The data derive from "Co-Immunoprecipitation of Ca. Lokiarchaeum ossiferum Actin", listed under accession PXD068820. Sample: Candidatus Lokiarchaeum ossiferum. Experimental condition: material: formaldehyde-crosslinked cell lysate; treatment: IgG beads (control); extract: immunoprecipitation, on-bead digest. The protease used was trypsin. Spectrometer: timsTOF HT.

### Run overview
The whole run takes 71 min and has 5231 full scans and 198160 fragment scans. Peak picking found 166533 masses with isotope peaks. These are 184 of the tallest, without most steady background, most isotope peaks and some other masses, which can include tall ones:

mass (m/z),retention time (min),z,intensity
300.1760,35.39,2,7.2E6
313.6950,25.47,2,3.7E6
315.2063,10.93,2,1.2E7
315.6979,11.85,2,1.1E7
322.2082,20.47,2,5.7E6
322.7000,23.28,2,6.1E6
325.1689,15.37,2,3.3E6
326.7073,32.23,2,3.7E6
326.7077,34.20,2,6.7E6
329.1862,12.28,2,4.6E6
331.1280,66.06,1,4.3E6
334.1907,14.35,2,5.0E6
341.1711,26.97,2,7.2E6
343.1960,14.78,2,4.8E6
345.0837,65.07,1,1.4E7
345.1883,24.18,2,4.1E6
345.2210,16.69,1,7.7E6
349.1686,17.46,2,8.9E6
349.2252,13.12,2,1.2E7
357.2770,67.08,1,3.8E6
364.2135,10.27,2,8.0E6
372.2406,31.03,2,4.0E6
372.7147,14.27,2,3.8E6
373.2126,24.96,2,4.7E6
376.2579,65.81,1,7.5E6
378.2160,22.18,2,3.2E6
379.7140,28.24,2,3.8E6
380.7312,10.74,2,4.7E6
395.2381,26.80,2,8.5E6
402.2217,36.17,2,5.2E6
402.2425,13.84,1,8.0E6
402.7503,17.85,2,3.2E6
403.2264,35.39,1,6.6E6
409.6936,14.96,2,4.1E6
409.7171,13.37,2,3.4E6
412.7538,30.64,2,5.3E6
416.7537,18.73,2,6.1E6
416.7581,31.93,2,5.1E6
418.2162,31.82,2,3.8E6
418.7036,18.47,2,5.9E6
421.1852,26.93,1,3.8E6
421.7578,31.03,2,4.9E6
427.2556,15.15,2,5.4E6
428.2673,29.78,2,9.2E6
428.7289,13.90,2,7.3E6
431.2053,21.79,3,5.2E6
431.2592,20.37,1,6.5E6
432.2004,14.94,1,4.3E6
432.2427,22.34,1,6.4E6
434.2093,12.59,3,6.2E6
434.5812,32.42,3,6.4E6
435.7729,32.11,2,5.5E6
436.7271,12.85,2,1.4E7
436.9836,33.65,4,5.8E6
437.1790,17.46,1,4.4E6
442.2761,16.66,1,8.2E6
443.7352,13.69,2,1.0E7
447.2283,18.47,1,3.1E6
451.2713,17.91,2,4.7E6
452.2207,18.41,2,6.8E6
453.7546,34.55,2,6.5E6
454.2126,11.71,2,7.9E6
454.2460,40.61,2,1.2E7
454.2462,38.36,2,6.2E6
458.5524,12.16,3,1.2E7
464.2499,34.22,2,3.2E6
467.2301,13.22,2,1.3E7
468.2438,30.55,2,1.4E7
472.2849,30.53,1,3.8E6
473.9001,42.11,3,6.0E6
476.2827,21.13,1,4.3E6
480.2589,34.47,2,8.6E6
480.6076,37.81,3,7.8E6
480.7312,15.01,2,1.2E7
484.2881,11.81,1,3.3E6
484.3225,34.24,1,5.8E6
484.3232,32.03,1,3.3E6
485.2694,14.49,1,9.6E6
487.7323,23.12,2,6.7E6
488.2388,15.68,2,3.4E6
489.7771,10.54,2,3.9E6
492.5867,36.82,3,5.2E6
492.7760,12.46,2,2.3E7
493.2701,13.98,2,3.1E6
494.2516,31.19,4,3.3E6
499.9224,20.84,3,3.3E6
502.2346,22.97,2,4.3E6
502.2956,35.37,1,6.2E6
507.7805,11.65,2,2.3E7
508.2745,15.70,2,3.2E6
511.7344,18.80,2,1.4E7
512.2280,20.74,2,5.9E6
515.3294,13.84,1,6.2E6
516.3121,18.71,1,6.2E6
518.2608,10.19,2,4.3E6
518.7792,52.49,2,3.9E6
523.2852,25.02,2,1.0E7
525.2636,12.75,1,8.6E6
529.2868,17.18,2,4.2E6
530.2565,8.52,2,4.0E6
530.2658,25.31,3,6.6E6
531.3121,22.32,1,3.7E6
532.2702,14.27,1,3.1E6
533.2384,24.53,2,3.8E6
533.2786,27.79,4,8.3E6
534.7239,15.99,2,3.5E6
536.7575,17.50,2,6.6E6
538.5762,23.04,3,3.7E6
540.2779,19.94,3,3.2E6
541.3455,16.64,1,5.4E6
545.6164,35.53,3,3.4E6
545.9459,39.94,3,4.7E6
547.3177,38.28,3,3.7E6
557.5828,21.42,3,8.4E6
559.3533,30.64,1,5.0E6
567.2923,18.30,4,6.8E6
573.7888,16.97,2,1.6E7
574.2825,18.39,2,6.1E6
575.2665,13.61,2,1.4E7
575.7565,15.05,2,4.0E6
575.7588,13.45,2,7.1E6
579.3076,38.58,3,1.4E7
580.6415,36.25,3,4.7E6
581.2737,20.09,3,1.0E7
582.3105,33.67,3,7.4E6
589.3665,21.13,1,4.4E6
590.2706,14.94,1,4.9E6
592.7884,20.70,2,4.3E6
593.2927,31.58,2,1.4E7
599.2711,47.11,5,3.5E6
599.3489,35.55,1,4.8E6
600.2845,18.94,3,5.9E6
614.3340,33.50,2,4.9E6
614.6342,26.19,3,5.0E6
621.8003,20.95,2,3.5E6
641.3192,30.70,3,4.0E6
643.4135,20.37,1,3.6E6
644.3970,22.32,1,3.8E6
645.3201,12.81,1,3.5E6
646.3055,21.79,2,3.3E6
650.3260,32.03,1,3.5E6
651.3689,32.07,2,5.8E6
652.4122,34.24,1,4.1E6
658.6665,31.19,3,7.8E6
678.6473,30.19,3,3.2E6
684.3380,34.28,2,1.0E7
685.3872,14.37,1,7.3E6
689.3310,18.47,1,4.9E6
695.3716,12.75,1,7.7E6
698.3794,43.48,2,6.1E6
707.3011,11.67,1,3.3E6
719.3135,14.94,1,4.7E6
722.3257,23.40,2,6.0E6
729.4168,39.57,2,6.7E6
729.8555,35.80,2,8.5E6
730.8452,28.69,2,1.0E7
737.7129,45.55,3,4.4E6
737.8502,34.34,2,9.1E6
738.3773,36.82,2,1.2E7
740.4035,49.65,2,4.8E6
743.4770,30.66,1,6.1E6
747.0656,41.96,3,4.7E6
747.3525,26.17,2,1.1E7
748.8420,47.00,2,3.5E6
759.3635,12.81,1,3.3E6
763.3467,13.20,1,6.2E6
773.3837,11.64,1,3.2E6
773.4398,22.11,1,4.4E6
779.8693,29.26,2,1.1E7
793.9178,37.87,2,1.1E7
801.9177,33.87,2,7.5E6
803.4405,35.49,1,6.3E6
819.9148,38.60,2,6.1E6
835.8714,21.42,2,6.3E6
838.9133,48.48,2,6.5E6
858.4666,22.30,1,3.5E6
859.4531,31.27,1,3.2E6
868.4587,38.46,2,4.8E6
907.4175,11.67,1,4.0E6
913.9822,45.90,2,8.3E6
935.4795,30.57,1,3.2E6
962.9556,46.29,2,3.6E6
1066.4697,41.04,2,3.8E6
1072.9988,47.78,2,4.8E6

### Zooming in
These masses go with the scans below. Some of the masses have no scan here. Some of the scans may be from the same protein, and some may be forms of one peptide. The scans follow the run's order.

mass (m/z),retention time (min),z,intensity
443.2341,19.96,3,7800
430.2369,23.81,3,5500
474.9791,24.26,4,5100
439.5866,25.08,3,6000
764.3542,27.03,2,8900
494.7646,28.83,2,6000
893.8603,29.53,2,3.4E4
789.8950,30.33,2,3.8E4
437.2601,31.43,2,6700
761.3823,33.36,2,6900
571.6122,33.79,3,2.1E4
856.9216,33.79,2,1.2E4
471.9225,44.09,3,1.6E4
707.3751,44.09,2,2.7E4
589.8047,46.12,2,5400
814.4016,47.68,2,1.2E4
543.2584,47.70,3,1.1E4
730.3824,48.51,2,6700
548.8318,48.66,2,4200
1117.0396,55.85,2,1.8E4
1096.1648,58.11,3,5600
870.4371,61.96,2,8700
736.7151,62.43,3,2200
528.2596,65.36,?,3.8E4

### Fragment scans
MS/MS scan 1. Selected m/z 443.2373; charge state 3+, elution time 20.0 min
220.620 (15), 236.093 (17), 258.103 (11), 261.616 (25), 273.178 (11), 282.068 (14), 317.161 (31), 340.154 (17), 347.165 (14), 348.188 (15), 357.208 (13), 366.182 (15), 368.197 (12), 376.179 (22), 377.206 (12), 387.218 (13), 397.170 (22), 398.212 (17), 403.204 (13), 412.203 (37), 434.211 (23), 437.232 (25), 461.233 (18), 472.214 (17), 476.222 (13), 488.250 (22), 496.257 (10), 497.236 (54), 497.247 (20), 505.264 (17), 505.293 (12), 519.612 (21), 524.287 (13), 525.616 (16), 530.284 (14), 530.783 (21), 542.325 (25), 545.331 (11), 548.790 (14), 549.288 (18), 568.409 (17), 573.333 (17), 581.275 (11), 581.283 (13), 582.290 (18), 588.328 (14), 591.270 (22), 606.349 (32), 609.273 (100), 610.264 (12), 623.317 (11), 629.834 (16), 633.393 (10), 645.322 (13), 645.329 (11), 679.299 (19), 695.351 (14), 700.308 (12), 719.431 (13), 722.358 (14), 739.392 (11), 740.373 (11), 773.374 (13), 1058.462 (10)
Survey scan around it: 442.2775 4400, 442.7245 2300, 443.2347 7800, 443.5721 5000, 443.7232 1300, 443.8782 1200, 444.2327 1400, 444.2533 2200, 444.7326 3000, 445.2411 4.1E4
Identified fragments: no assignments
Peptide call: unassigned

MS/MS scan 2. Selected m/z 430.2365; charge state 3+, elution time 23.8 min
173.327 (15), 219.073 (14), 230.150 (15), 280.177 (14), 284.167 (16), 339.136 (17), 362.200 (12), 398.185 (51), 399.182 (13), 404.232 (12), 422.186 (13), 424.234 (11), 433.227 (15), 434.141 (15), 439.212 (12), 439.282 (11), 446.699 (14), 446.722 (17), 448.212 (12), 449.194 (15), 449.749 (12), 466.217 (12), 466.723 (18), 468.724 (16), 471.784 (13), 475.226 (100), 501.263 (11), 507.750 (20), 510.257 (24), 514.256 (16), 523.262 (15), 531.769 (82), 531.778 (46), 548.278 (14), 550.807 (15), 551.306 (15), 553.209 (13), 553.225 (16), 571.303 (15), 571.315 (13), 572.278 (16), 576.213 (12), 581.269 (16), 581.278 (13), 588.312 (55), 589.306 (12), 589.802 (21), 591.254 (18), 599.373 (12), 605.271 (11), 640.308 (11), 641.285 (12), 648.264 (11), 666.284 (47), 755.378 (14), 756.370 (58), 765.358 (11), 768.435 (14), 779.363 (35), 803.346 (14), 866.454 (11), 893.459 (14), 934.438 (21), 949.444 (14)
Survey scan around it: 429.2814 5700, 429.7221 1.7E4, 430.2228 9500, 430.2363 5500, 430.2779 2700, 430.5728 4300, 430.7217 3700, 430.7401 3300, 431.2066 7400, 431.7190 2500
Identified fragments:
- 284.17: y(2)+ +HK
- 755.38: y(6)+
- 949.44: y(8)+ +GH
- 475.23: y(8)++
- 531.77: y(9)++ +I
- 588.31: y(10)++ +L
- 446.72: b(8)++
- 466.22: y(8)-H2O++
- 466.72: y(8)-NH3++
- 523.26: y(9)-NH3++
- 424.23: p-H2O+++
Peptide call: ILIGHNEDLHK (99%)
Source protein: Peptidase C45 hydrolase domain-containing protein (NEF87_001950, A0ABY6HQH2)

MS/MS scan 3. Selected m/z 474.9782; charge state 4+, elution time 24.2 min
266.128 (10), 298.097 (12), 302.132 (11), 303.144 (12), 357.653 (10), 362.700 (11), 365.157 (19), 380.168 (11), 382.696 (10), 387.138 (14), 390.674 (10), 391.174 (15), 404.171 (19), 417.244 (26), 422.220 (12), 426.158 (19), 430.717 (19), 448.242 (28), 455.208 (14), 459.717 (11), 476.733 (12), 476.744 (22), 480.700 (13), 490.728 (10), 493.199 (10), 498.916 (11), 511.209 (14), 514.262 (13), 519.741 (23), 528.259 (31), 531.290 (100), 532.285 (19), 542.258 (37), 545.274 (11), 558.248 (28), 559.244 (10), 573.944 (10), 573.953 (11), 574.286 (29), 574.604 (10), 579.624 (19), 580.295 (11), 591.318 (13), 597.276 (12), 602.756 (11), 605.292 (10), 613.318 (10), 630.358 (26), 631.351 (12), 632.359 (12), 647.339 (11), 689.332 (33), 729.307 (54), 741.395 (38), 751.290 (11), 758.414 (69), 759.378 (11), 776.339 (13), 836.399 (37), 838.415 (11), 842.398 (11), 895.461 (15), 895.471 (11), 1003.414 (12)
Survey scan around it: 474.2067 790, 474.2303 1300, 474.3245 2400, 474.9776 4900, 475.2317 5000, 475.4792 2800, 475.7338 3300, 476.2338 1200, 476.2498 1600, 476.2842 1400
Identified fragments:
- 417.24: y(3)+ +LER
- 531.29: y(4)+ +N
- 630.36: y(5)+ +V
- 758.41: y(6)+ +Q
- 895.47: y(7)+ +H
- 448.24: y(7)++
- 528.26: y(8)++ +C(+57.02)
- 613.32: y(10)++ +GI
- 579.62: y(15)+++
- 404.17: b(3)+ +C(+57.02)SR
- 558.25: b(5)+ +PG
- 729.31: b(7)+ +NG
- 365.16: b(7)++
- 842.40: b(8)+ +I
- 514.26: y(4)-NH3+
- 741.40: y(6)-NH3+
- 519.74: y(8)-NH3++
- 387.14: b(3)-NH3+
- 493.20: b(9)-NH3++
- 298.10: int(C(+57.02)H)
- 426.16: int(C(+57.02)HQ)
Peptide call: C(+57.02)SRPGNGIC(+57.02)HQVNLER (99%)
Source protein: 3-isopropylmalate dehydratase large subunit (NEF87_000074, A0ABY6HMI2)

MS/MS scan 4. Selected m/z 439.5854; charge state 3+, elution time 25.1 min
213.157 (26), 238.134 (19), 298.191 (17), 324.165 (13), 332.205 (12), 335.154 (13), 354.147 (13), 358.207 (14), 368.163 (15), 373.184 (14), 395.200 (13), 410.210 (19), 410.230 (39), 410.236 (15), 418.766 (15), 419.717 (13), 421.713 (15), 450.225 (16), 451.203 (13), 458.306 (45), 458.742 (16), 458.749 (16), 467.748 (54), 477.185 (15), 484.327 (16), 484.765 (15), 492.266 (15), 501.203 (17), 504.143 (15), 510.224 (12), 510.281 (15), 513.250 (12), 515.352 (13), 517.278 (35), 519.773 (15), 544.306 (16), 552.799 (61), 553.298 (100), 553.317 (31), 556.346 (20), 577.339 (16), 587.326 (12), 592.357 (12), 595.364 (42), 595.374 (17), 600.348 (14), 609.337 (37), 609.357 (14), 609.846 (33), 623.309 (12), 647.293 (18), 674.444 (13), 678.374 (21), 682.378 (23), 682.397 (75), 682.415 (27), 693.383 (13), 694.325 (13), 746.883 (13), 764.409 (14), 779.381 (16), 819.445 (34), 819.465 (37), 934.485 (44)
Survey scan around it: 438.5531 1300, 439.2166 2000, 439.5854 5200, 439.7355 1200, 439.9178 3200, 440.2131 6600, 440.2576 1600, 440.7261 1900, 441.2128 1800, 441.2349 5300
Identified fragments:
- 458.31: y(4)+
- 595.36: y(5)+ +H
- 298.19: y(5)++
- 682.40: y(6)+ +S
- 819.47: y(7)+ +H
- 410.23: y(7)++
- 934.49: y(8)+ +D
- 467.75: y(8)++
- 517.28: y(9)++ +V
- 552.80: y(10)++ +A
- 609.34: y(11)++ +L
- 213.16: b(2)+ +VL
- 458.74: y(8)-H2O++
- 324.17: int(SHV)
- 477.19: int(DHSH)
Peptide call: VLAVDHSHVIAR (99%)
Source protein: SUF system FeS cluster assembly SufBD core domain-containing protein (NEF87_002932, A0ABY6HUV4)

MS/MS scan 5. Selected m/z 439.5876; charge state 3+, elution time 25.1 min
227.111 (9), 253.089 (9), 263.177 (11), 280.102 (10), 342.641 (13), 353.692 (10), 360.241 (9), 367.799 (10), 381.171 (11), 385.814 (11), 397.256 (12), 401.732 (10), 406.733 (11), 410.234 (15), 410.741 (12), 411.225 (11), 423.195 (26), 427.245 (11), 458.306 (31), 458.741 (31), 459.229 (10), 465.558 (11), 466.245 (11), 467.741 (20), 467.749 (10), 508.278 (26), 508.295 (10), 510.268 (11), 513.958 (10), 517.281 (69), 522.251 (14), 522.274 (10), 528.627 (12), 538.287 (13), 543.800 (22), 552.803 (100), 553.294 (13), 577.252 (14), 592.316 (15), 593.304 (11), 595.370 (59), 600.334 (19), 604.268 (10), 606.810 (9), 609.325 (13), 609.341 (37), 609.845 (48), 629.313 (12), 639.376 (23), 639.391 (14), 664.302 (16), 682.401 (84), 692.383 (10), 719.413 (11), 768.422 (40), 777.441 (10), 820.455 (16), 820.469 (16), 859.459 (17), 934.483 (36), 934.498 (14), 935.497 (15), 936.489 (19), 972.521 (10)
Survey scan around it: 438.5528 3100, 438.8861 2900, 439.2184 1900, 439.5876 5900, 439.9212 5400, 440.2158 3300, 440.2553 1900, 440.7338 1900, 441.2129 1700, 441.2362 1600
Same precursor as scan 4 and at about the same time. Shared peaks include scan 4's y(5)+, y(6)+, y(7)++, y(8)+, y(8)++, y(9)++, y(10)++ and y(11)++.
Identified fragments:
- 458.31: y(4)+
- 595.37: y(5)+ +H
- 682.40: y(6)+ +S
- 410.23: y(7)++ +H
- 934.48: y(8)+ +D
- 467.75: y(8)++
- 517.28: y(9)++ +V
- 552.80: y(10)++ +A
- 609.34: y(11)++ +L
- 859.46: b(8)+
- 458.74: y(8)-H2O++
- 459.23: y(8)-NH3++
- 508.28: y(9)-H2O++
- 543.80: y(10)-H2O++
- 600.33: y(11)-H2O++
- 609.85: y(11)++ iso1
Peptide call: VLAVDHSHVIAR (99%)
Source protein: SUF system FeS cluster assembly SufBD core domain-containing protein (NEF87_002932, A0ABY6HUV4)

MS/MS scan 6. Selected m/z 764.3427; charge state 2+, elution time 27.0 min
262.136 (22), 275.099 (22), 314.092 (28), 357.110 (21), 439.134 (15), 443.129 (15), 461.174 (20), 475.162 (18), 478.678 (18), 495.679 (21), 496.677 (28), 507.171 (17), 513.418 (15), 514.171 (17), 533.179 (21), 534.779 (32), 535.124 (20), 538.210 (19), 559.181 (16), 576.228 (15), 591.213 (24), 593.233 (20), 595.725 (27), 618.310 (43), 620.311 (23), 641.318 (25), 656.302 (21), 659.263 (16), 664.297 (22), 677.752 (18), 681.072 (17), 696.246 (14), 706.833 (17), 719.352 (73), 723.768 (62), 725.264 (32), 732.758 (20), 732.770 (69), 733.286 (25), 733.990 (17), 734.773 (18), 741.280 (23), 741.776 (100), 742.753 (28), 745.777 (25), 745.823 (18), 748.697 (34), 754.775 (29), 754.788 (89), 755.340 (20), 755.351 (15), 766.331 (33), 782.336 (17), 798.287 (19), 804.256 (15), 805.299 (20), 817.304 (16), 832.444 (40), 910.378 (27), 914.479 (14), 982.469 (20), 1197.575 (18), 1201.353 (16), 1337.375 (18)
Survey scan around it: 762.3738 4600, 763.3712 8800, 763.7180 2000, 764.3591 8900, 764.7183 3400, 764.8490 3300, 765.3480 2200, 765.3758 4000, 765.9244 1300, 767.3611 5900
Identified fragments:
- 262.14: y(2)+ +DK
- 618.31: y(6)+
- 719.35: y(7)+ +T
- 832.44: y(8)+ +I
- 656.30: y(13)++
- 706.83: y(14)++ +T
- 533.18: b(6)+
- 696.25: b(7)+ +Y
- 910.38: b(9)+ +IT
- 314.09: b(3)-H2O+
- 755.34: p-H2O++
Peptide call: DTDGGSYITPTSADK (99%)
Source protein: Zinc finger ZPR1-type domain-containing protein (NEF87_002418, A0ABY6HRJ7)

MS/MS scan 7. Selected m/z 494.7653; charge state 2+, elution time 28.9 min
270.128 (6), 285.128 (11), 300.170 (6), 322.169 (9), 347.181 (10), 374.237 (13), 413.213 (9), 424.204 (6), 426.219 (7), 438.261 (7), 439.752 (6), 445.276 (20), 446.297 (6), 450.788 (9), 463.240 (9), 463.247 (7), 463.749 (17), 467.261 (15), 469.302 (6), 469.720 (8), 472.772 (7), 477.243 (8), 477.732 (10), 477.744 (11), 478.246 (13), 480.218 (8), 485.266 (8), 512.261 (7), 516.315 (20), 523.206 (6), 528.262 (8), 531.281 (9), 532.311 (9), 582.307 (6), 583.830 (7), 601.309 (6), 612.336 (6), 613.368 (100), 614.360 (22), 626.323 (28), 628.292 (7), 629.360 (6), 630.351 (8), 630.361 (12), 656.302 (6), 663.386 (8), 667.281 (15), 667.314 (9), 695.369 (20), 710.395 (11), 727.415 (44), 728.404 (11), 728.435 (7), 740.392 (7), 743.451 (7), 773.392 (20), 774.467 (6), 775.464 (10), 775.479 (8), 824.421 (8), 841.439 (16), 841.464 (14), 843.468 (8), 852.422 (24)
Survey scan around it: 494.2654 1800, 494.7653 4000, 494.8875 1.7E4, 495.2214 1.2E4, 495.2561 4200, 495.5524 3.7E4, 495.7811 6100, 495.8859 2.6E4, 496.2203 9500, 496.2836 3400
Identified fragments:
- 374.24: y(3)+ +NIK
- 445.28: y(4)+ +A
- 516.32: y(5)+ +A
- 613.37: y(6)+ +P
- 727.42: y(7)+ +N
- 841.46: y(8)+ +N
- 710.40: y(7)-NH3+
- 824.42: b(8)-H2O+
- 467.26: int(PAANI)
Peptide call: FNNPAANIK (95%)
Source protein: ABC transporter substrate-binding protein (NEF87_003909, A0ABY6HYV7)

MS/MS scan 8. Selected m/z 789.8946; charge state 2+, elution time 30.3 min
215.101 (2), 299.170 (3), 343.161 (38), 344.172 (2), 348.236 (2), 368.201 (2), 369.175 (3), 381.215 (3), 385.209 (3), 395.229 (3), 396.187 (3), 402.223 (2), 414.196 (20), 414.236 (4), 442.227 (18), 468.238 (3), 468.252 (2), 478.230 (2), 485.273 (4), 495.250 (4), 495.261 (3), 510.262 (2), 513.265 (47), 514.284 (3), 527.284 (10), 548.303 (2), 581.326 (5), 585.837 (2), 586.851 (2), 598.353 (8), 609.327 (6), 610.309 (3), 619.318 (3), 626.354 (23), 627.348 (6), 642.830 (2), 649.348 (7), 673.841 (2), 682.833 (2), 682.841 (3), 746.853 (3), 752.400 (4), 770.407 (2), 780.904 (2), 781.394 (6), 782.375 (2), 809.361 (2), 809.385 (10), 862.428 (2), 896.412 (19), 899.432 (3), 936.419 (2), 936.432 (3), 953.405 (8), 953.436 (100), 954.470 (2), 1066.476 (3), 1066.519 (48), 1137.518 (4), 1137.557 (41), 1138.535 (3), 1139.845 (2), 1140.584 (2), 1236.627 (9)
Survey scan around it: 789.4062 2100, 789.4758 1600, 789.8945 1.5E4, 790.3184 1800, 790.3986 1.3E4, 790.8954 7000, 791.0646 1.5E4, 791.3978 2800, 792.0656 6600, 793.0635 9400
Identified fragments:
- 548.30: y(5)+
- 649.35: y(6)+ +T
- 809.39: y(7)+ +C(+57.02)
- 896.41: y(8)+ +S
- 953.44: y(9)+ +G
- 1066.52: y(10)+ +I
- 1137.56: y(11)+ +A
- 1236.63: y(12)+ +V
- 682.84: y(13)++ +Q
- 215.10: b(2)+ +VD
- 343.16: b(3)+ +Q
- 442.23: b(4)+ +V
- 513.27: b(5)+ +A
- 626.35: b(6)+ +I
- 770.41: b(8)+ +GS
- 396.19: y(7)-H2O++
- 936.42: y(9)-NH3+
- 610.31: y(12)-NH3++
- 673.84: y(13)-H2O++
- 495.26: b(5)-H2O+
- 609.33: b(6)-NH3+
- 752.40: b(8)-H2O+
- 414.24: a(4)+
- 485.27: a(5)+
- 598.35: a(6)+
- 299.17: int(QVA)
- 414.20: int(DQVA)
Peptide call: VDQVAIGSC(+57.02)TNSSLK (99%)
Source protein: 3-isopropylmalate dehydratase large subunit (NEF87_000074, A0ABY6HMI2)

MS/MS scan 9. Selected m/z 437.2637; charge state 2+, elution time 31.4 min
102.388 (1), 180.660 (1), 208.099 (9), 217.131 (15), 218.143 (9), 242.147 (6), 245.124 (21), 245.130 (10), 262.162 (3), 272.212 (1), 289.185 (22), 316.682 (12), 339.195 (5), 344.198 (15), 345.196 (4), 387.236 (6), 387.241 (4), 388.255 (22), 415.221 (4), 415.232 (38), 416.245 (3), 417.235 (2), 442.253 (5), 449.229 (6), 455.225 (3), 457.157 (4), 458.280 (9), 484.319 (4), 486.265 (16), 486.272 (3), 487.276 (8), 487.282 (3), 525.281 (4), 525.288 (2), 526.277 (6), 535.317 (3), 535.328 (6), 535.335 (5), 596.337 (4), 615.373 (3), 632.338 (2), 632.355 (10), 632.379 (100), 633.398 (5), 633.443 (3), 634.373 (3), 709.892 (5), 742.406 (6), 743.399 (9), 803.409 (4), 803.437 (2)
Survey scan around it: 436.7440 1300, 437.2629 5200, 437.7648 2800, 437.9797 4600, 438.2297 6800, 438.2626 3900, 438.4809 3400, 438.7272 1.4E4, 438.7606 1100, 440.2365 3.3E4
Identified fragments:
- 289.19: y(3)+ +AAK
- 388.26: y(4)+ +V
- 535.33: y(5)+ +F
- 632.38: y(6)+ +P
- 242.15: b(2)+ +LQ
- 486.27: b(4)+ +PF
- 743.40: y(7)-NH3+
- 458.28: a(4)+
- 344.20: int(PFV)
- 415.23: int(PFVA)
Peptide call: LQPFVAAK (85%)
Source protein: 3-isopropylmalate dehydratase large subunit (NEF87_000074, A0ABY6HMI2)

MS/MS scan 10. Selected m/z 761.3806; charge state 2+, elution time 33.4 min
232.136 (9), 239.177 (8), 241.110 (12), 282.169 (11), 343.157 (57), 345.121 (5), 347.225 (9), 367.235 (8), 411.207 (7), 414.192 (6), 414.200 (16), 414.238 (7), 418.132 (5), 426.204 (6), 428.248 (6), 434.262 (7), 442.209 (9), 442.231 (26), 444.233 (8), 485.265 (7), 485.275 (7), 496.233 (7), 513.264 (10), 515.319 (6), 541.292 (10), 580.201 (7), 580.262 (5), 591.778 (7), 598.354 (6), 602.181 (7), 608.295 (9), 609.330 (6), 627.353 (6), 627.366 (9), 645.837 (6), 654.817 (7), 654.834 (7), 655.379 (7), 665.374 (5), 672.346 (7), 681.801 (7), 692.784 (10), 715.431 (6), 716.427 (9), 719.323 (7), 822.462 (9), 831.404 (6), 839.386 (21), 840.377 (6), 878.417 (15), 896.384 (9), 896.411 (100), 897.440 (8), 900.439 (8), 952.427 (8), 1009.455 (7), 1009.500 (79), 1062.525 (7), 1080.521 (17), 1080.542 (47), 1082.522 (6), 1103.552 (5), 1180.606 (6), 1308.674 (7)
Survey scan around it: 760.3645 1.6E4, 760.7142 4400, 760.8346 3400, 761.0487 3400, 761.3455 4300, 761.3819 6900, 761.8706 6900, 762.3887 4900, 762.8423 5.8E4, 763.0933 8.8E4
Against scan 8, this peptide measures about 57.03 Da lighter. Recurring here: that scan's b(3)+, b(4)+ and b(5)+. Moved by the same mass: scan 8's y(8)+ to 839.39, y(9)+ to 896.41, y(10)+ to 1009.50, y(11)+ to 1080.54.
Identified fragments:
- 347.23: y(3)+ +SLK
- 434.26: y(4)+ +S
- 839.39: y(8)+
- 896.41: y(9)+ +G
- 1009.50: y(10)+ +I
- 1080.54: y(11)+ +A
- 343.16: b(3)+ +VDQ
- 442.23: b(4)+ +V
- 513.26: b(5)+ +A
- 878.42: y(9)-H2O+
- 1062.53: y(11)-H2O+
- 496.23: b(5)-NH3+
- 609.33: b(6)-NH3+
- 665.37: b(7)-H2O+
Peptide call: VDQVAIGSCTNSSLK (99%)
Source protein: 3-isopropylmalate dehydratase large subunit (NEF87_000074, A0ABY6HMI2)

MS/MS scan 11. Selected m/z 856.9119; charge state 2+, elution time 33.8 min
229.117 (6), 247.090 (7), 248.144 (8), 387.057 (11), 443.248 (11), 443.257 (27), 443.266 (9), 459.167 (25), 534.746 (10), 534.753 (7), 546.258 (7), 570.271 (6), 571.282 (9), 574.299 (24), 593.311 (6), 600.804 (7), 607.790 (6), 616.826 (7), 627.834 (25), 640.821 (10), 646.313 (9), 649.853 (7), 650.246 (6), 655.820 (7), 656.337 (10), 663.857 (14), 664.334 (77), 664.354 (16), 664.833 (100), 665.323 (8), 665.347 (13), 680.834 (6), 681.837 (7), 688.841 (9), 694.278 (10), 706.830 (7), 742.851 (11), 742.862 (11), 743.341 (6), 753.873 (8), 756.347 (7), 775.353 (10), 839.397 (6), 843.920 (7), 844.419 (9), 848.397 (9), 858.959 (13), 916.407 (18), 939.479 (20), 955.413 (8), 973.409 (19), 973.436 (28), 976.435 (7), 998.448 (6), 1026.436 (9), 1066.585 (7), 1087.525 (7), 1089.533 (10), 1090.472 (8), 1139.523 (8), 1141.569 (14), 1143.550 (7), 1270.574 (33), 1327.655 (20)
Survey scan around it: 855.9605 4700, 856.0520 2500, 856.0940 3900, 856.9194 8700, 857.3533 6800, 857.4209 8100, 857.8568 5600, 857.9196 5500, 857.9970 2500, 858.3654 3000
Identified fragments:
- 443.26: y(5)+
- 574.30: y(6)+ +M
- 939.48: y(9)+ +DHI
- 1141.57: y(11)+ +TT
- 571.28: y(11)++
- 627.83: y(12)++ +I
- 742.85: y(14)++ +DD
- 229.12: b(2)+ +VE
- 459.17: b(4)+ +DD
- 1026.44: b(9)+
- 1139.52: b(10)+ +I
- 570.27: b(10)++
- 1270.57: b(11)+ +M
- 756.35: b(7)-H2O+
- 998.45: a(9)+
- 848.40: p-NH3++
Peptide call: VEDDITTDHIMPAGAK (90%)
Source protein: 3-isopropylmalate dehydratase large subunit (NEF87_000074, A0ABY6HMI2)

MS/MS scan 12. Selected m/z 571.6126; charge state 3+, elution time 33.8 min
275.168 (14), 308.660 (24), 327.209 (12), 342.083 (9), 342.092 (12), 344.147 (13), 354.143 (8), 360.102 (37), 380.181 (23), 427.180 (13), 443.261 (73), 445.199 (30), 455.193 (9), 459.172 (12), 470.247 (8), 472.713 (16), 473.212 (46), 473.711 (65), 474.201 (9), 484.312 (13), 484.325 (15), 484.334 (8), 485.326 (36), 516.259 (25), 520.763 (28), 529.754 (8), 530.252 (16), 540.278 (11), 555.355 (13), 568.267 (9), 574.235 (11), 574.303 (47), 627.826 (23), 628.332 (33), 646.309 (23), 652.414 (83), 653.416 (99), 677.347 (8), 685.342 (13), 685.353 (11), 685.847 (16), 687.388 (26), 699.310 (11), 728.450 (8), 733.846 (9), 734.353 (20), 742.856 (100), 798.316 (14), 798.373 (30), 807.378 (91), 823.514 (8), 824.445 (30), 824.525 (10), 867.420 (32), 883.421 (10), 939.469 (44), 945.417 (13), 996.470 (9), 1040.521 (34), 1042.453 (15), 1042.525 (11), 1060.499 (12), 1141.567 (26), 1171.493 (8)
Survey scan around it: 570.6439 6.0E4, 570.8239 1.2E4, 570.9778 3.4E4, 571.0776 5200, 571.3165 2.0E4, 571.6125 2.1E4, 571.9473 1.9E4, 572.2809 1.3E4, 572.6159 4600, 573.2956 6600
The same neutral mass as scan 11, in a different charge state and at about the same time. The peaks in common include scan 11's b(4)+, y(5)+, y(6)+, y(9)+, y(11)+, y(12)++ and y(14)++.
Identified fragments:
- 275.17: y(3)+ +GAK
- 443.26: y(5)+ +PA
- 574.30: y(6)+ +M
- 687.39: y(7)+ +I
- 824.45: y(8)+ +H
- 939.47: y(9)+ +D
- 1040.52: y(10)+ +T
- 520.76: y(10)++
- 1141.57: y(11)+ +T
- 627.83: y(12)++ +I
- 685.34: y(13)++ +D
- 742.86: y(14)++ +D
- 807.38: y(15)++ +E
- 344.15: b(3)+ +VED
- 459.17: b(4)+ +D
- 733.85: y(14)-H2O++
- 798.37: y(15)-H2O++
- 342.09: int(EDD-H2O)
- 354.14: int(TDH)
- 360.10: int(EDD)
- 628.33: y(12)++ iso1
- 685.85: y(13)++ iso1
Peptide call: VEDDITTDHIMPAGAK (99%)
Source protein: 3-isopropylmalate dehydratase large subunit (NEF87_000074, A0ABY6HMI2)

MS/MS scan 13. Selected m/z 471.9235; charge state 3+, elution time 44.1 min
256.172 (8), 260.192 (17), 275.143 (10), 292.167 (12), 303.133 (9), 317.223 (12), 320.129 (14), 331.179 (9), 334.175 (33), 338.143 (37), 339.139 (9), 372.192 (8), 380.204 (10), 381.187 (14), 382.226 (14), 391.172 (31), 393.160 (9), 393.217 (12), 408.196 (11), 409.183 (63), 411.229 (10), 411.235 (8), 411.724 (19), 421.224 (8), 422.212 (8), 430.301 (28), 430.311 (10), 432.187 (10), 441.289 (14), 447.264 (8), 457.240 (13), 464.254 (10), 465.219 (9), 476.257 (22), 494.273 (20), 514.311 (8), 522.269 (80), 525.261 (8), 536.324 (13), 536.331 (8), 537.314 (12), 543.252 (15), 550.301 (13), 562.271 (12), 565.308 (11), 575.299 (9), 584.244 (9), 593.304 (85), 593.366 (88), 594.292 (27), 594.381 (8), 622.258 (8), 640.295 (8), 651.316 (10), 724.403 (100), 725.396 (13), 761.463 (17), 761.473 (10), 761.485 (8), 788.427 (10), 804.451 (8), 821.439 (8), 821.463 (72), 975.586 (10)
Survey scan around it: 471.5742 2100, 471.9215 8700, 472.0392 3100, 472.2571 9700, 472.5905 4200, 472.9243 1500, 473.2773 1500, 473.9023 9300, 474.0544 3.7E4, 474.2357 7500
Identified fragments:
- 260.19: y(2)+ +IK
- 317.22: y(3)+ +G
- 430.30: y(4)+ +L
- 593.37: y(5)+ +Y
- 724.40: y(6)+ +M
- 821.46: y(7)+ +P
- 411.24: y(7)++
- 338.14: b(3)+ +EHA
- 409.18: b(4)+ +A
- 522.27: b(5)+ +L
- 593.30: b(6)+ +A
- 391.17: b(4)-H2O+
- 575.30: b(6)-H2O+
- 381.19: a(4)+
- 494.27: a(5)+
- 565.31: a(6)+
- 334.18: int(YLG)
- 408.20: int(MYL)
- 465.22: int(MYLG)
- 562.27: int(PMYLG)
Peptide call: EHAALAPMYLGIK (99%)
Source protein: 3-isopropylmalate dehydratase large subunit (NEF87_000074, A0ABY6HMI2)

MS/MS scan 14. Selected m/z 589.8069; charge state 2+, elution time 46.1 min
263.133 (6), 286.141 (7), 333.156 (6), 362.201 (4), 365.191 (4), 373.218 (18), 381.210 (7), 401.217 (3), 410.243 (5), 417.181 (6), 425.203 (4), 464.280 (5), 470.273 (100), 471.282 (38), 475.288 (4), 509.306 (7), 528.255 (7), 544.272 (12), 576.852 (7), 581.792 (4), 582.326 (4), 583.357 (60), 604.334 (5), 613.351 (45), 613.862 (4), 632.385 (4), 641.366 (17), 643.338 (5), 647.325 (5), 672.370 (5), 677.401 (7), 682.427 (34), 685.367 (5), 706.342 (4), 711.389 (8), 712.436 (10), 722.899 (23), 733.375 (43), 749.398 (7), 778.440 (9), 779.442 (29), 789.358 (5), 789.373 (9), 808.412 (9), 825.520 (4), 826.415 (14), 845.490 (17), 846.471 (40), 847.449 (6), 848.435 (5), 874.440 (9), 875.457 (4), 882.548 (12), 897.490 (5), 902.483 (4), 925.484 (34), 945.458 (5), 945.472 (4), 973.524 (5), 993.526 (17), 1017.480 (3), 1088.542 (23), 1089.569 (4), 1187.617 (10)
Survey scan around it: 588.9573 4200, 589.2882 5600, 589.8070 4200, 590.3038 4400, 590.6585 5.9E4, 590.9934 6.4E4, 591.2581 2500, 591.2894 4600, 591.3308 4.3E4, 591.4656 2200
Identified fragments:
- 362.20: y(3)+ +QSK
- 475.29: y(4)+ +L
- 604.33: y(5)+ +E
- 733.38: y(6)+ +E
- 846.47: y(7)+ +L
- 993.53: y(8)+ +F
- 333.16: b(3)+ +ANF
- 945.47: b(8)+
- 1089.57: y(9)-H2O+
Peptide call: ANFLEELQSK (99%)
Source protein: N(4)-bis(Aminopropyl)spermidine synthase (NEF87_000160, A0ABY6HK21)
Likely interfering peptide: VHQYFNVGLIQPGAVK, 3+, precursor 590.66. Ions: b(3)+ 365.19, b(4)+ 528.26, y(7)+ 712.44, b(6)+ 789.37, y(8)+ 825.52, y(9)+ 882.55, b(8)+ 945.46

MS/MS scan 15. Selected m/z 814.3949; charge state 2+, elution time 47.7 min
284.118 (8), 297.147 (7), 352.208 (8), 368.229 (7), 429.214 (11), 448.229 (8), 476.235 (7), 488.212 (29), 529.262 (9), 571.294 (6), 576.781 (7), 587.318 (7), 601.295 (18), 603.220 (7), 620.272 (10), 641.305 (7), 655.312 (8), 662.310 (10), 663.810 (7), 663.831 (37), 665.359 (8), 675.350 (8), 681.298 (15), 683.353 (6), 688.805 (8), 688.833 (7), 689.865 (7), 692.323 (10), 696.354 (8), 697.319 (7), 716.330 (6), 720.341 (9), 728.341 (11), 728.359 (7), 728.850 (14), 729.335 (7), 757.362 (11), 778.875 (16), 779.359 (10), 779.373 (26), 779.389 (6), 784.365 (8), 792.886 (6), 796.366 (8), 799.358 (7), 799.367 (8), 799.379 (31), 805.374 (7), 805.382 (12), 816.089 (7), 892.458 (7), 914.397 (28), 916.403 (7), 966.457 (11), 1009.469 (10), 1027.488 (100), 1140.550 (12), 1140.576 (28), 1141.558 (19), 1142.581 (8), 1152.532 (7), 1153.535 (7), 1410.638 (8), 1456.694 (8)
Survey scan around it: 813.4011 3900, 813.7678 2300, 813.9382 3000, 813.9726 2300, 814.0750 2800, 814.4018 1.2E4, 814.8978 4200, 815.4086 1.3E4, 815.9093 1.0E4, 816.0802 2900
Identified fragments:
- 476.24: y(4)+
- 662.31: y(5)+ +W
- 799.38: y(6)+ +H
- 914.40: y(7)+ +D
- 1027.49: y(8)+ +L
- 1140.58: y(9)+ +I
- 663.83: y(10)++ +W
- 728.34: y(11)++ +E
- 778.88: y(12)++ +T
- 488.21: b(4)+
- 601.30: b(5)+ +I
- 966.46: b(8)+ +LDH
- 1152.53: b(9)+ +W
- 576.78: b(9)++
- 641.31: b(10)++ +E
- 1410.64: b(11)+ +E
- 1009.47: y(8)-H2O+
- 655.31: y(10)-NH3++
- 805.38: p-H2O++
- 429.21: int(EWI)
- 728.85: y(11)++ iso1
- 779.37: y(12)++ iso1
- 1153.54: b(9)+ iso1
Peptide call: ATEWILDHWEEAK (99%)
Source protein: ABC transporter substrate-binding protein (NEF87_003909, A0ABY6HYV7)

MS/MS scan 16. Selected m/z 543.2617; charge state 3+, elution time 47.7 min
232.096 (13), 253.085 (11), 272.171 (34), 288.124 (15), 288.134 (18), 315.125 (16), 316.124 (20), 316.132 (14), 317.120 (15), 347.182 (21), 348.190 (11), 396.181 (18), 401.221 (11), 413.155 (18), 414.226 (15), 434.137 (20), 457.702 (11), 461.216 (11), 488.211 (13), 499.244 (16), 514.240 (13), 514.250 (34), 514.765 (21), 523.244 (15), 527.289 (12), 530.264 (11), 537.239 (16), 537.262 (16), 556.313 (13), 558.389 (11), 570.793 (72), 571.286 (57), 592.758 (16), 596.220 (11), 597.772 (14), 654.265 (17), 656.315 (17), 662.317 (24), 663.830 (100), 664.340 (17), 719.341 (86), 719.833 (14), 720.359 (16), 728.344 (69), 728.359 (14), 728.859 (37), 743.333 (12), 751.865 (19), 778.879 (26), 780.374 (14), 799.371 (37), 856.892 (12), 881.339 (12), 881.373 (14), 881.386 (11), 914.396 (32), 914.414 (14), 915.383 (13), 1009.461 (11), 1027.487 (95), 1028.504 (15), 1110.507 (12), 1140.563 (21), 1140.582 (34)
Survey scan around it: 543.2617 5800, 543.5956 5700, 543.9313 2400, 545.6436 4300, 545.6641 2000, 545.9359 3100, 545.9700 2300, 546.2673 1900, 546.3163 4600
Same neutral mass as scan 15, at another charge and at about the same time. The peaks in common include scan 15's y(5)+, y(6)+, y(7)+, y(8)+, y(9)+, y(10)++, y(11)++ and y(12)++.
Identified fragments:
- 662.32: y(5)+
- 799.37: y(6)+ +H
- 914.40: y(7)+ +D
- 457.70: y(7)++
- 1027.49: y(8)+ +L
- 514.25: y(8)++
- 1140.56: y(9)+ +I
- 570.79: y(9)++
- 663.83: y(10)++ +W
- 728.34: y(11)++ +E
- 778.88: y(12)++ +T
- 488.21: b(4)+
- 1009.46: y(8)-H2O+
- 719.34: y(11)-H2O++
- 719.83: y(11)-NH3++
- 537.26: p-H2O+++
- 530.26: int(TEWI)
Peptide call: ATEWILDHWEEAK (99%)
Source protein: ABC transporter substrate-binding protein (NEF87_003909, A0ABY6HYV7)

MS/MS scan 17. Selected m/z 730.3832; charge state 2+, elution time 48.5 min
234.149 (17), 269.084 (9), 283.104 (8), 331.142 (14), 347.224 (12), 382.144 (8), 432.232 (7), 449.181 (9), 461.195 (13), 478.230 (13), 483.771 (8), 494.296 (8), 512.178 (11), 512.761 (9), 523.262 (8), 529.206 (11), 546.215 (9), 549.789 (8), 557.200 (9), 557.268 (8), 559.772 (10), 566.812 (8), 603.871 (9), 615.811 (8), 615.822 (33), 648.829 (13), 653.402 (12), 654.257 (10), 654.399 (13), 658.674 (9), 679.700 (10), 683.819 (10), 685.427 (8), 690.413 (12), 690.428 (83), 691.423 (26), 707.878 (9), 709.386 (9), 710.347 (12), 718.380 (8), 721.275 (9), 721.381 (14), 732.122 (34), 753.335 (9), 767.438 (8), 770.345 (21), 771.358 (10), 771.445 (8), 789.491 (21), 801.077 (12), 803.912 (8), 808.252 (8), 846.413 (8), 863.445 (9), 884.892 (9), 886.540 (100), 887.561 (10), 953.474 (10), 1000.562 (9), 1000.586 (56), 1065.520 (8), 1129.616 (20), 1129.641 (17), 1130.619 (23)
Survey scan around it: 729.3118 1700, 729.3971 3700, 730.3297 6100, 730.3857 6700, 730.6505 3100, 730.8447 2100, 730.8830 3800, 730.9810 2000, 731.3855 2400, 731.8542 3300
Identified fragments:
- 234.15: y(2)+ +SK
- 347.22: y(3)+ +I
- 494.30: y(4)+ +F
- 690.41: y(6)+ +PV
- 789.49: y(7)+ +V
- 886.54: y(8)+ +P
- 1000.59: y(9)+ +N
- 1129.62: y(10)+ +E
- 331.14: b(3)+ +GC(+57.02)L
- 770.35: b(7)+
- 557.20: b(5)-NH3+
- 654.26: b(6)-NH3+
- 753.34: b(7)-NH3+
- 721.38: p-H2O++
- 653.40: int(PVPVFI)
- 1130.62: y(10)+ iso1
Peptide call: GC(+57.02)LENPVPVFISK (99%)
Source protein: 50S ribosomal protein L30e (NEF87_001571, A0ABY6HRV4)

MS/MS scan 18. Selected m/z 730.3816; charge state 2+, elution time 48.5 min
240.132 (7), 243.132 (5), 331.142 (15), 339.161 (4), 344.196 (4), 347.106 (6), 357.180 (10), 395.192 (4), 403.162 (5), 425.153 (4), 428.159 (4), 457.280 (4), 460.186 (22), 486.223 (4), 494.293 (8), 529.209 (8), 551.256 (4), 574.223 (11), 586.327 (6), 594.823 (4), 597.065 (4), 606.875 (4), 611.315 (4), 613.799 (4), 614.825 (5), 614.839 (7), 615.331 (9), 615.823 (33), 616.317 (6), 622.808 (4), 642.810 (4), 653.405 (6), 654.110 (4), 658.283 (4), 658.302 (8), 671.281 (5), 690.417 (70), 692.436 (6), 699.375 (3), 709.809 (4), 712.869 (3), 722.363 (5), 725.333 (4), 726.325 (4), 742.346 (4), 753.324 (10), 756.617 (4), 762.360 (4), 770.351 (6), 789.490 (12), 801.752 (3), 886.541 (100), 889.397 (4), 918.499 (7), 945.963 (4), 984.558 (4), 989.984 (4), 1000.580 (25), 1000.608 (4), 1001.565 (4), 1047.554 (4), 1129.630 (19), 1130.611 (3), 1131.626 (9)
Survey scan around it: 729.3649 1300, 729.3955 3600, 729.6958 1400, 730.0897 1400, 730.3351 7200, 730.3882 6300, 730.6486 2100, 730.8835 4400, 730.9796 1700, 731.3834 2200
Same precursor as scan 17 and at about the same time. The peaks in common include scan 17's b(3)+, b(7)+, y(4)+, y(6)+, y(7)+, y(8)+, y(9)+ and y(10)+.
Identified fragments:
- 494.29: y(4)+
- 690.42: y(6)+ +PV
- 789.49: y(7)+ +V
- 886.54: y(8)+ +P
- 1000.58: y(9)+ +N
- 1129.63: y(10)+ +E
- 331.14: b(3)+ +GC(+57.02)L
- 460.19: b(4)+ +E
- 574.22: b(5)+ +N
- 671.28: b(6)+ +P
- 770.35: b(7)+ +V
- 753.32: b(7)-NH3+
- 243.13: int(LE)
- 344.20: int(PVF)
- 403.16: int(C(+57.02)LE)
- 457.28: int(PVFI)
- 653.41: int(PVPVFI)
Peptide call: GC(+57.02)LENPVPVFISK (99%)
Source protein: 50S ribosomal protein L30e (NEF87_001571, A0ABY6HRV4)

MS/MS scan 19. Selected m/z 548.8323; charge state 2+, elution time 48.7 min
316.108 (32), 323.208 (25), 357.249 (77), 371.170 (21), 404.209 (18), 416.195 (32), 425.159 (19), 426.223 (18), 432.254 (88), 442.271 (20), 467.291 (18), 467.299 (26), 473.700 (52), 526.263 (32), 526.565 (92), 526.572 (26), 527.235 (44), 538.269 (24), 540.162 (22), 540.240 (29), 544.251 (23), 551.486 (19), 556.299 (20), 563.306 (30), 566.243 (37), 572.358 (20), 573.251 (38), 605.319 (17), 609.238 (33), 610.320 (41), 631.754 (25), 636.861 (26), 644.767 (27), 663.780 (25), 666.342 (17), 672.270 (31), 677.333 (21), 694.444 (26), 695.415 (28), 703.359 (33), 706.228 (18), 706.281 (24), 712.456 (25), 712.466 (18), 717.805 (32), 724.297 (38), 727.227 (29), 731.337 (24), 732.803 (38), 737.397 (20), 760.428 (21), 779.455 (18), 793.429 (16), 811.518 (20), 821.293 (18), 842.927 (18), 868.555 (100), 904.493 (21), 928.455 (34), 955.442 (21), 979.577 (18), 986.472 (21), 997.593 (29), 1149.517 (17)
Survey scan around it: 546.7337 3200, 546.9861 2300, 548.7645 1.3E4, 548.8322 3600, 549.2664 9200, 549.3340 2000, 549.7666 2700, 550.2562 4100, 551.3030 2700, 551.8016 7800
Identified fragments:
- 357.25: y(3)+ +PIK
- 712.46: y(6)+ +ELL
- 811.52: y(7)+ +V
- 868.56: y(8)+ +G
- 997.59: y(9)+ +E
- 694.44: y(6)-H2O+
- 979.58: y(9)-H2O+
Peptide call: VEGVELLPIK (90%)
Source protein: SUF system FeS cluster assembly SufBD core domain-containing protein (NEF87_002932, A0ABY6HUV4)

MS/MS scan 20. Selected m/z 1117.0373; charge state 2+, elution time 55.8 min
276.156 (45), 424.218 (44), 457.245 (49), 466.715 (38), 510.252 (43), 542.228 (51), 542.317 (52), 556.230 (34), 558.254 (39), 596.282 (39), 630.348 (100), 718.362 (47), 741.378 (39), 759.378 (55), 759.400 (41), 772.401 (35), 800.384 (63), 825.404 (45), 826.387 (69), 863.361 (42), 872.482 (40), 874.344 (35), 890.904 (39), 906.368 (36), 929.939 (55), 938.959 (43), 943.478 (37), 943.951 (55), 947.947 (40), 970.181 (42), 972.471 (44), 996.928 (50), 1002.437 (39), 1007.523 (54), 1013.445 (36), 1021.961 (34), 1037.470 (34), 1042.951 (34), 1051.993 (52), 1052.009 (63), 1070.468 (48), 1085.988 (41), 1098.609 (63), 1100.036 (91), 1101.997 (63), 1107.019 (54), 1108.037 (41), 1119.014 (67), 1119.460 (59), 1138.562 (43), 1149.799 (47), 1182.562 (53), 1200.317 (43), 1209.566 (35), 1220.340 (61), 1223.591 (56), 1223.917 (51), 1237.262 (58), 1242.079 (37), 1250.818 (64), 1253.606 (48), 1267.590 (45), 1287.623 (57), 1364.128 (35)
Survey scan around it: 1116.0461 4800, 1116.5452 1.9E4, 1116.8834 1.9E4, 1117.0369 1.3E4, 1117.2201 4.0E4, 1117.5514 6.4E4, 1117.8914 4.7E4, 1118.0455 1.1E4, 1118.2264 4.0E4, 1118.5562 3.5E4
Identified fragments:
- 276.16: y(2)+ +EK
- 630.35: y(6)+
- 759.38: y(7)+ +E
- 872.48: y(8)+ +L
- 558.25: b(5)+
- 800.38: b(7)+ +EI
- 741.38: y(7)-H2O+
- 929.94: y(17)-NH3++
- 1108.04: p-H2O++
Peptide call: MPESLEIDDSMILEPASVEK (90%)
Source protein: 3-isopropylmalate dehydratase large subunit (NEF87_000074, A0ABY6HMI2)

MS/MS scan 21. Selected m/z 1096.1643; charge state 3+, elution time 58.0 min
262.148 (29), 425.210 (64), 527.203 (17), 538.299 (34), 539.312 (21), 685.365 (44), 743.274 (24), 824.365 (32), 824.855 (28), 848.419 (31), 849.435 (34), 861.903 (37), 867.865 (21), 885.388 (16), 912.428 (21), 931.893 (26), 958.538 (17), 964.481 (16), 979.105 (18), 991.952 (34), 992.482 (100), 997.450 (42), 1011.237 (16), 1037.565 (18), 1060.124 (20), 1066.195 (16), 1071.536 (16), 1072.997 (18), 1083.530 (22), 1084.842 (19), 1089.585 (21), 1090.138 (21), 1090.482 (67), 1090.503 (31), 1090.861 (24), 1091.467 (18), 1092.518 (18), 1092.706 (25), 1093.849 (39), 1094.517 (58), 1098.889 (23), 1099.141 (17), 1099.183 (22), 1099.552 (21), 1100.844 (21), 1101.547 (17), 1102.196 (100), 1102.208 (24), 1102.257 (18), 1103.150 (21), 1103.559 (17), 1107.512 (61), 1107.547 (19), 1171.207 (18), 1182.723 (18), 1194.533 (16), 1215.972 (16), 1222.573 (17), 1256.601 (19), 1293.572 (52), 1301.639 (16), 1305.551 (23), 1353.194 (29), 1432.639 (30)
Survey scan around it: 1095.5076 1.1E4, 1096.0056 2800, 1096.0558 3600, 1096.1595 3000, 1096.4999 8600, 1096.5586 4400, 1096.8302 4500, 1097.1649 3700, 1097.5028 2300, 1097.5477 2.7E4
Identified fragments: no assignments
Peptide call: not identified

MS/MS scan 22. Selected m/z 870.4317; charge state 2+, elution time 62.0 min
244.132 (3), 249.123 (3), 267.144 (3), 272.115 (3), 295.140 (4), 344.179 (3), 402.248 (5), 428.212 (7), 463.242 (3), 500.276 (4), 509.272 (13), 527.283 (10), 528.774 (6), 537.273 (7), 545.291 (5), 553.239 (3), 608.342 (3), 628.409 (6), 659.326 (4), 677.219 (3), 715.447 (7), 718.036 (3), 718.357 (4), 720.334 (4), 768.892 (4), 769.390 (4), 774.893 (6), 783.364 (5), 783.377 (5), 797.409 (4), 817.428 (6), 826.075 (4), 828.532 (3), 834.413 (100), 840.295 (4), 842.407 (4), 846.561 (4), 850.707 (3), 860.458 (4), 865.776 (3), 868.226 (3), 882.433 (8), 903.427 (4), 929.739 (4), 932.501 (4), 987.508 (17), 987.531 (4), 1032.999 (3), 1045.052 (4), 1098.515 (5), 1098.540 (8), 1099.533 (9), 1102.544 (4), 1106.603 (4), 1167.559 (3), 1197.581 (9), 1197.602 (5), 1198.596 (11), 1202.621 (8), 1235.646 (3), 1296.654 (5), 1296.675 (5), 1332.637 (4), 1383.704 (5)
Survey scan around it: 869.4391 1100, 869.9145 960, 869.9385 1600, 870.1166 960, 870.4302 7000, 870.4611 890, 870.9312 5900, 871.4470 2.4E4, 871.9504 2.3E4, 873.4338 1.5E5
Identified fragments:
- 987.51: y(8)+
- 1102.54: y(9)+ +N(+0.98)
- 1332.64: y(11)+ +ET
- 537.27: b(4)+
Peptide call: FFLETN(+0.98)PIDSIEWK (25%)
Source protein: Zinc finger ZPR1-type domain-containing protein (NEF87_002418, A0ABY6HRJ7), if the peptide is right

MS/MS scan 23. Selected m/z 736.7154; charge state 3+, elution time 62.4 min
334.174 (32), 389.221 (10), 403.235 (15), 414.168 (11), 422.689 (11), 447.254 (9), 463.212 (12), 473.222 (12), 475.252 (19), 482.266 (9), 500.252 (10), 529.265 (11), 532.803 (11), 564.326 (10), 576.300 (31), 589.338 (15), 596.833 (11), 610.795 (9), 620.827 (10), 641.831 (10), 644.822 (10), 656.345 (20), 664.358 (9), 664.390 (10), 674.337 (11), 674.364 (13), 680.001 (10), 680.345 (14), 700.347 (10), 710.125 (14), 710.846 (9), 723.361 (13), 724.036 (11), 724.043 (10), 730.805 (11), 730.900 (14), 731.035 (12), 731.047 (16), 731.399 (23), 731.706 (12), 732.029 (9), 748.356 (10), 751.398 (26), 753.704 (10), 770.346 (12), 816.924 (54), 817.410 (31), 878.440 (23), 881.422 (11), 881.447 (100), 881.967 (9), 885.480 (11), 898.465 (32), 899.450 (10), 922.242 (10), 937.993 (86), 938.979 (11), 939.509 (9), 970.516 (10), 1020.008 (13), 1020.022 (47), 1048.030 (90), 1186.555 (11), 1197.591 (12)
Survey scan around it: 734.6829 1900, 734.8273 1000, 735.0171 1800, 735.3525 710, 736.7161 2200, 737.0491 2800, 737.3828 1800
Identified fragments:
- 475.25: y(4)+
- 751.40: y(6)+ +YI
- 898.47: y(7)+ +F
- 674.36: y(11)++
- 730.90: y(12)++ +L
- 816.92: y(14)++ +GD
- 881.45: y(15)++ +E
- 937.99: y(16)++ +L
- 1048.03: y(18)++ +GY
- 334.17: b(3)+ +IGY
- 447.25: b(4)+ +L
- 576.30: b(5)+ +E
- 748.36: b(7)+ +GD
- 596.83: y(10)-H2O++
- 731.04: p-NH3+++
- 731.40: y(12)++ iso1
Peptide call: IGYLEGDLHQLAFYIAQEK (99%)
Source protein: ABC transporter substrate-binding protein (NEF87_003909, A0ABY6HYV7)

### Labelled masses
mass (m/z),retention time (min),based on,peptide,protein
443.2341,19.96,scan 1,unlabelled,-
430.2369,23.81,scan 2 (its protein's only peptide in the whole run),ILIGHNEDLHK,Peptidase C45 hydrolase domain-containing protein (A0ABY6HQH2) (rests on one peptide)
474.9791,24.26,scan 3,C(+57.02)SRPGNGIC(+57.02)HQVNLER,3-isopropylmalate dehydratase large subunit (A0ABY6HMI2)
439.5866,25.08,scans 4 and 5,VLAVDHSHVIAR,SUF system FeS cluster assembly SufBD core domain-containing protein (A0ABY6HUV4)
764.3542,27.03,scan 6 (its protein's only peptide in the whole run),DTDGGSYITPTSADK,Zinc finger ZPR1-type domain-containing protein (A0ABY6HRJ7) (rests on one peptide)
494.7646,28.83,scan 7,FNNPAANIK,ABC transporter substrate-binding protein (A0ABY6HYV7)
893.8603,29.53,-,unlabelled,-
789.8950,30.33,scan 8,VDQVAIGSC(+57.02)TNSSLK,3-isopropylmalate dehydratase large subunit (A0ABY6HMI2)
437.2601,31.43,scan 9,LQPFVAAK,3-isopropylmalate dehydratase large subunit (A0ABY6HMI2)
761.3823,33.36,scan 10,VDQVAIGSCTNSSLK,3-isopropylmalate dehydratase large subunit (A0ABY6HMI2)
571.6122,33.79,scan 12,VEDDITTDHIMPAGAK,3-isopropylmalate dehydratase large subunit (A0ABY6HMI2)
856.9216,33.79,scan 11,VEDDITTDHIMPAGAK,3-isopropylmalate dehydratase large subunit (A0ABY6HMI2)
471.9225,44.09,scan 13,EHAALAPMYLGIK,3-isopropylmalate dehydratase large subunit (A0ABY6HMI2)
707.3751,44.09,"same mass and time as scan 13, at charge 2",EHAALAPMYLGIK,3-isopropylmalate dehydratase large subunit (A0ABY6HMI2)
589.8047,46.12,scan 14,ANFLEELQSK,N(4)-bis(Aminopropyl)spermidine synthase (A0ABY6HK21)
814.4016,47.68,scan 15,ATEWILDHWEEAK,ABC transporter substrate-binding protein (A0ABY6HYV7)
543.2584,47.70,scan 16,ATEWILDHWEEAK,ABC transporter substrate-binding protein (A0ABY6HYV7)
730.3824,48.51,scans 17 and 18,GC(+57.02)LENPVPVFISK,50S ribosomal protein L30e (A0ABY6HRV4)
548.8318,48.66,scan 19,VEGVELLPIK,SUF system FeS cluster assembly SufBD core domain-containing protein (A0ABY6HUV4)
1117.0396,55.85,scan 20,MPESLEIDDSMILEPASVEK,3-isopropylmalate dehydratase large subunit (A0ABY6HMI2)
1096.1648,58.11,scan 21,unlabelled,-
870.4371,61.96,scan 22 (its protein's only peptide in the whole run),FFLETN(+0.98)PIDSIEWK (only a guess),"Zinc finger ZPR1-type domain-containing protein (A0ABY6HRJ7), if the peptide is right (rests on one peptide)"
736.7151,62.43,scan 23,IGYLEGDLHQLAFYIAQEK,ABC transporter substrate-binding protein (A0ABY6HYV7)
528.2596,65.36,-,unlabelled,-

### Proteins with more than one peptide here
- Scans 3, 8, 9, 10, 11, 12, 13 and 20: 6 peptides of 3-isopropylmalate dehydratase large subunit (NEF87_000074, A0ABY6HMI2). These scans cover residues 123-138, 196-203, 320-334, 454-473, 507-522 and 573-585 of its 675 residues.
- Scans 4, 5 and 19: 2 peptides of SUF system FeS cluster assembly SufBD core domain-containing protein (NEF87_002932, A0ABY6HUV4). These scans cover residues 80-89 and 295-306 of its 412 residues.
- Scans 7, 15, 16 and 23: 3 peptides of ABC transporter substrate-binding protein (NEF87_003909, A0ABY6HYV7). These scans cover residues 37-55, 104-112 and 252-264 of its 341 residues.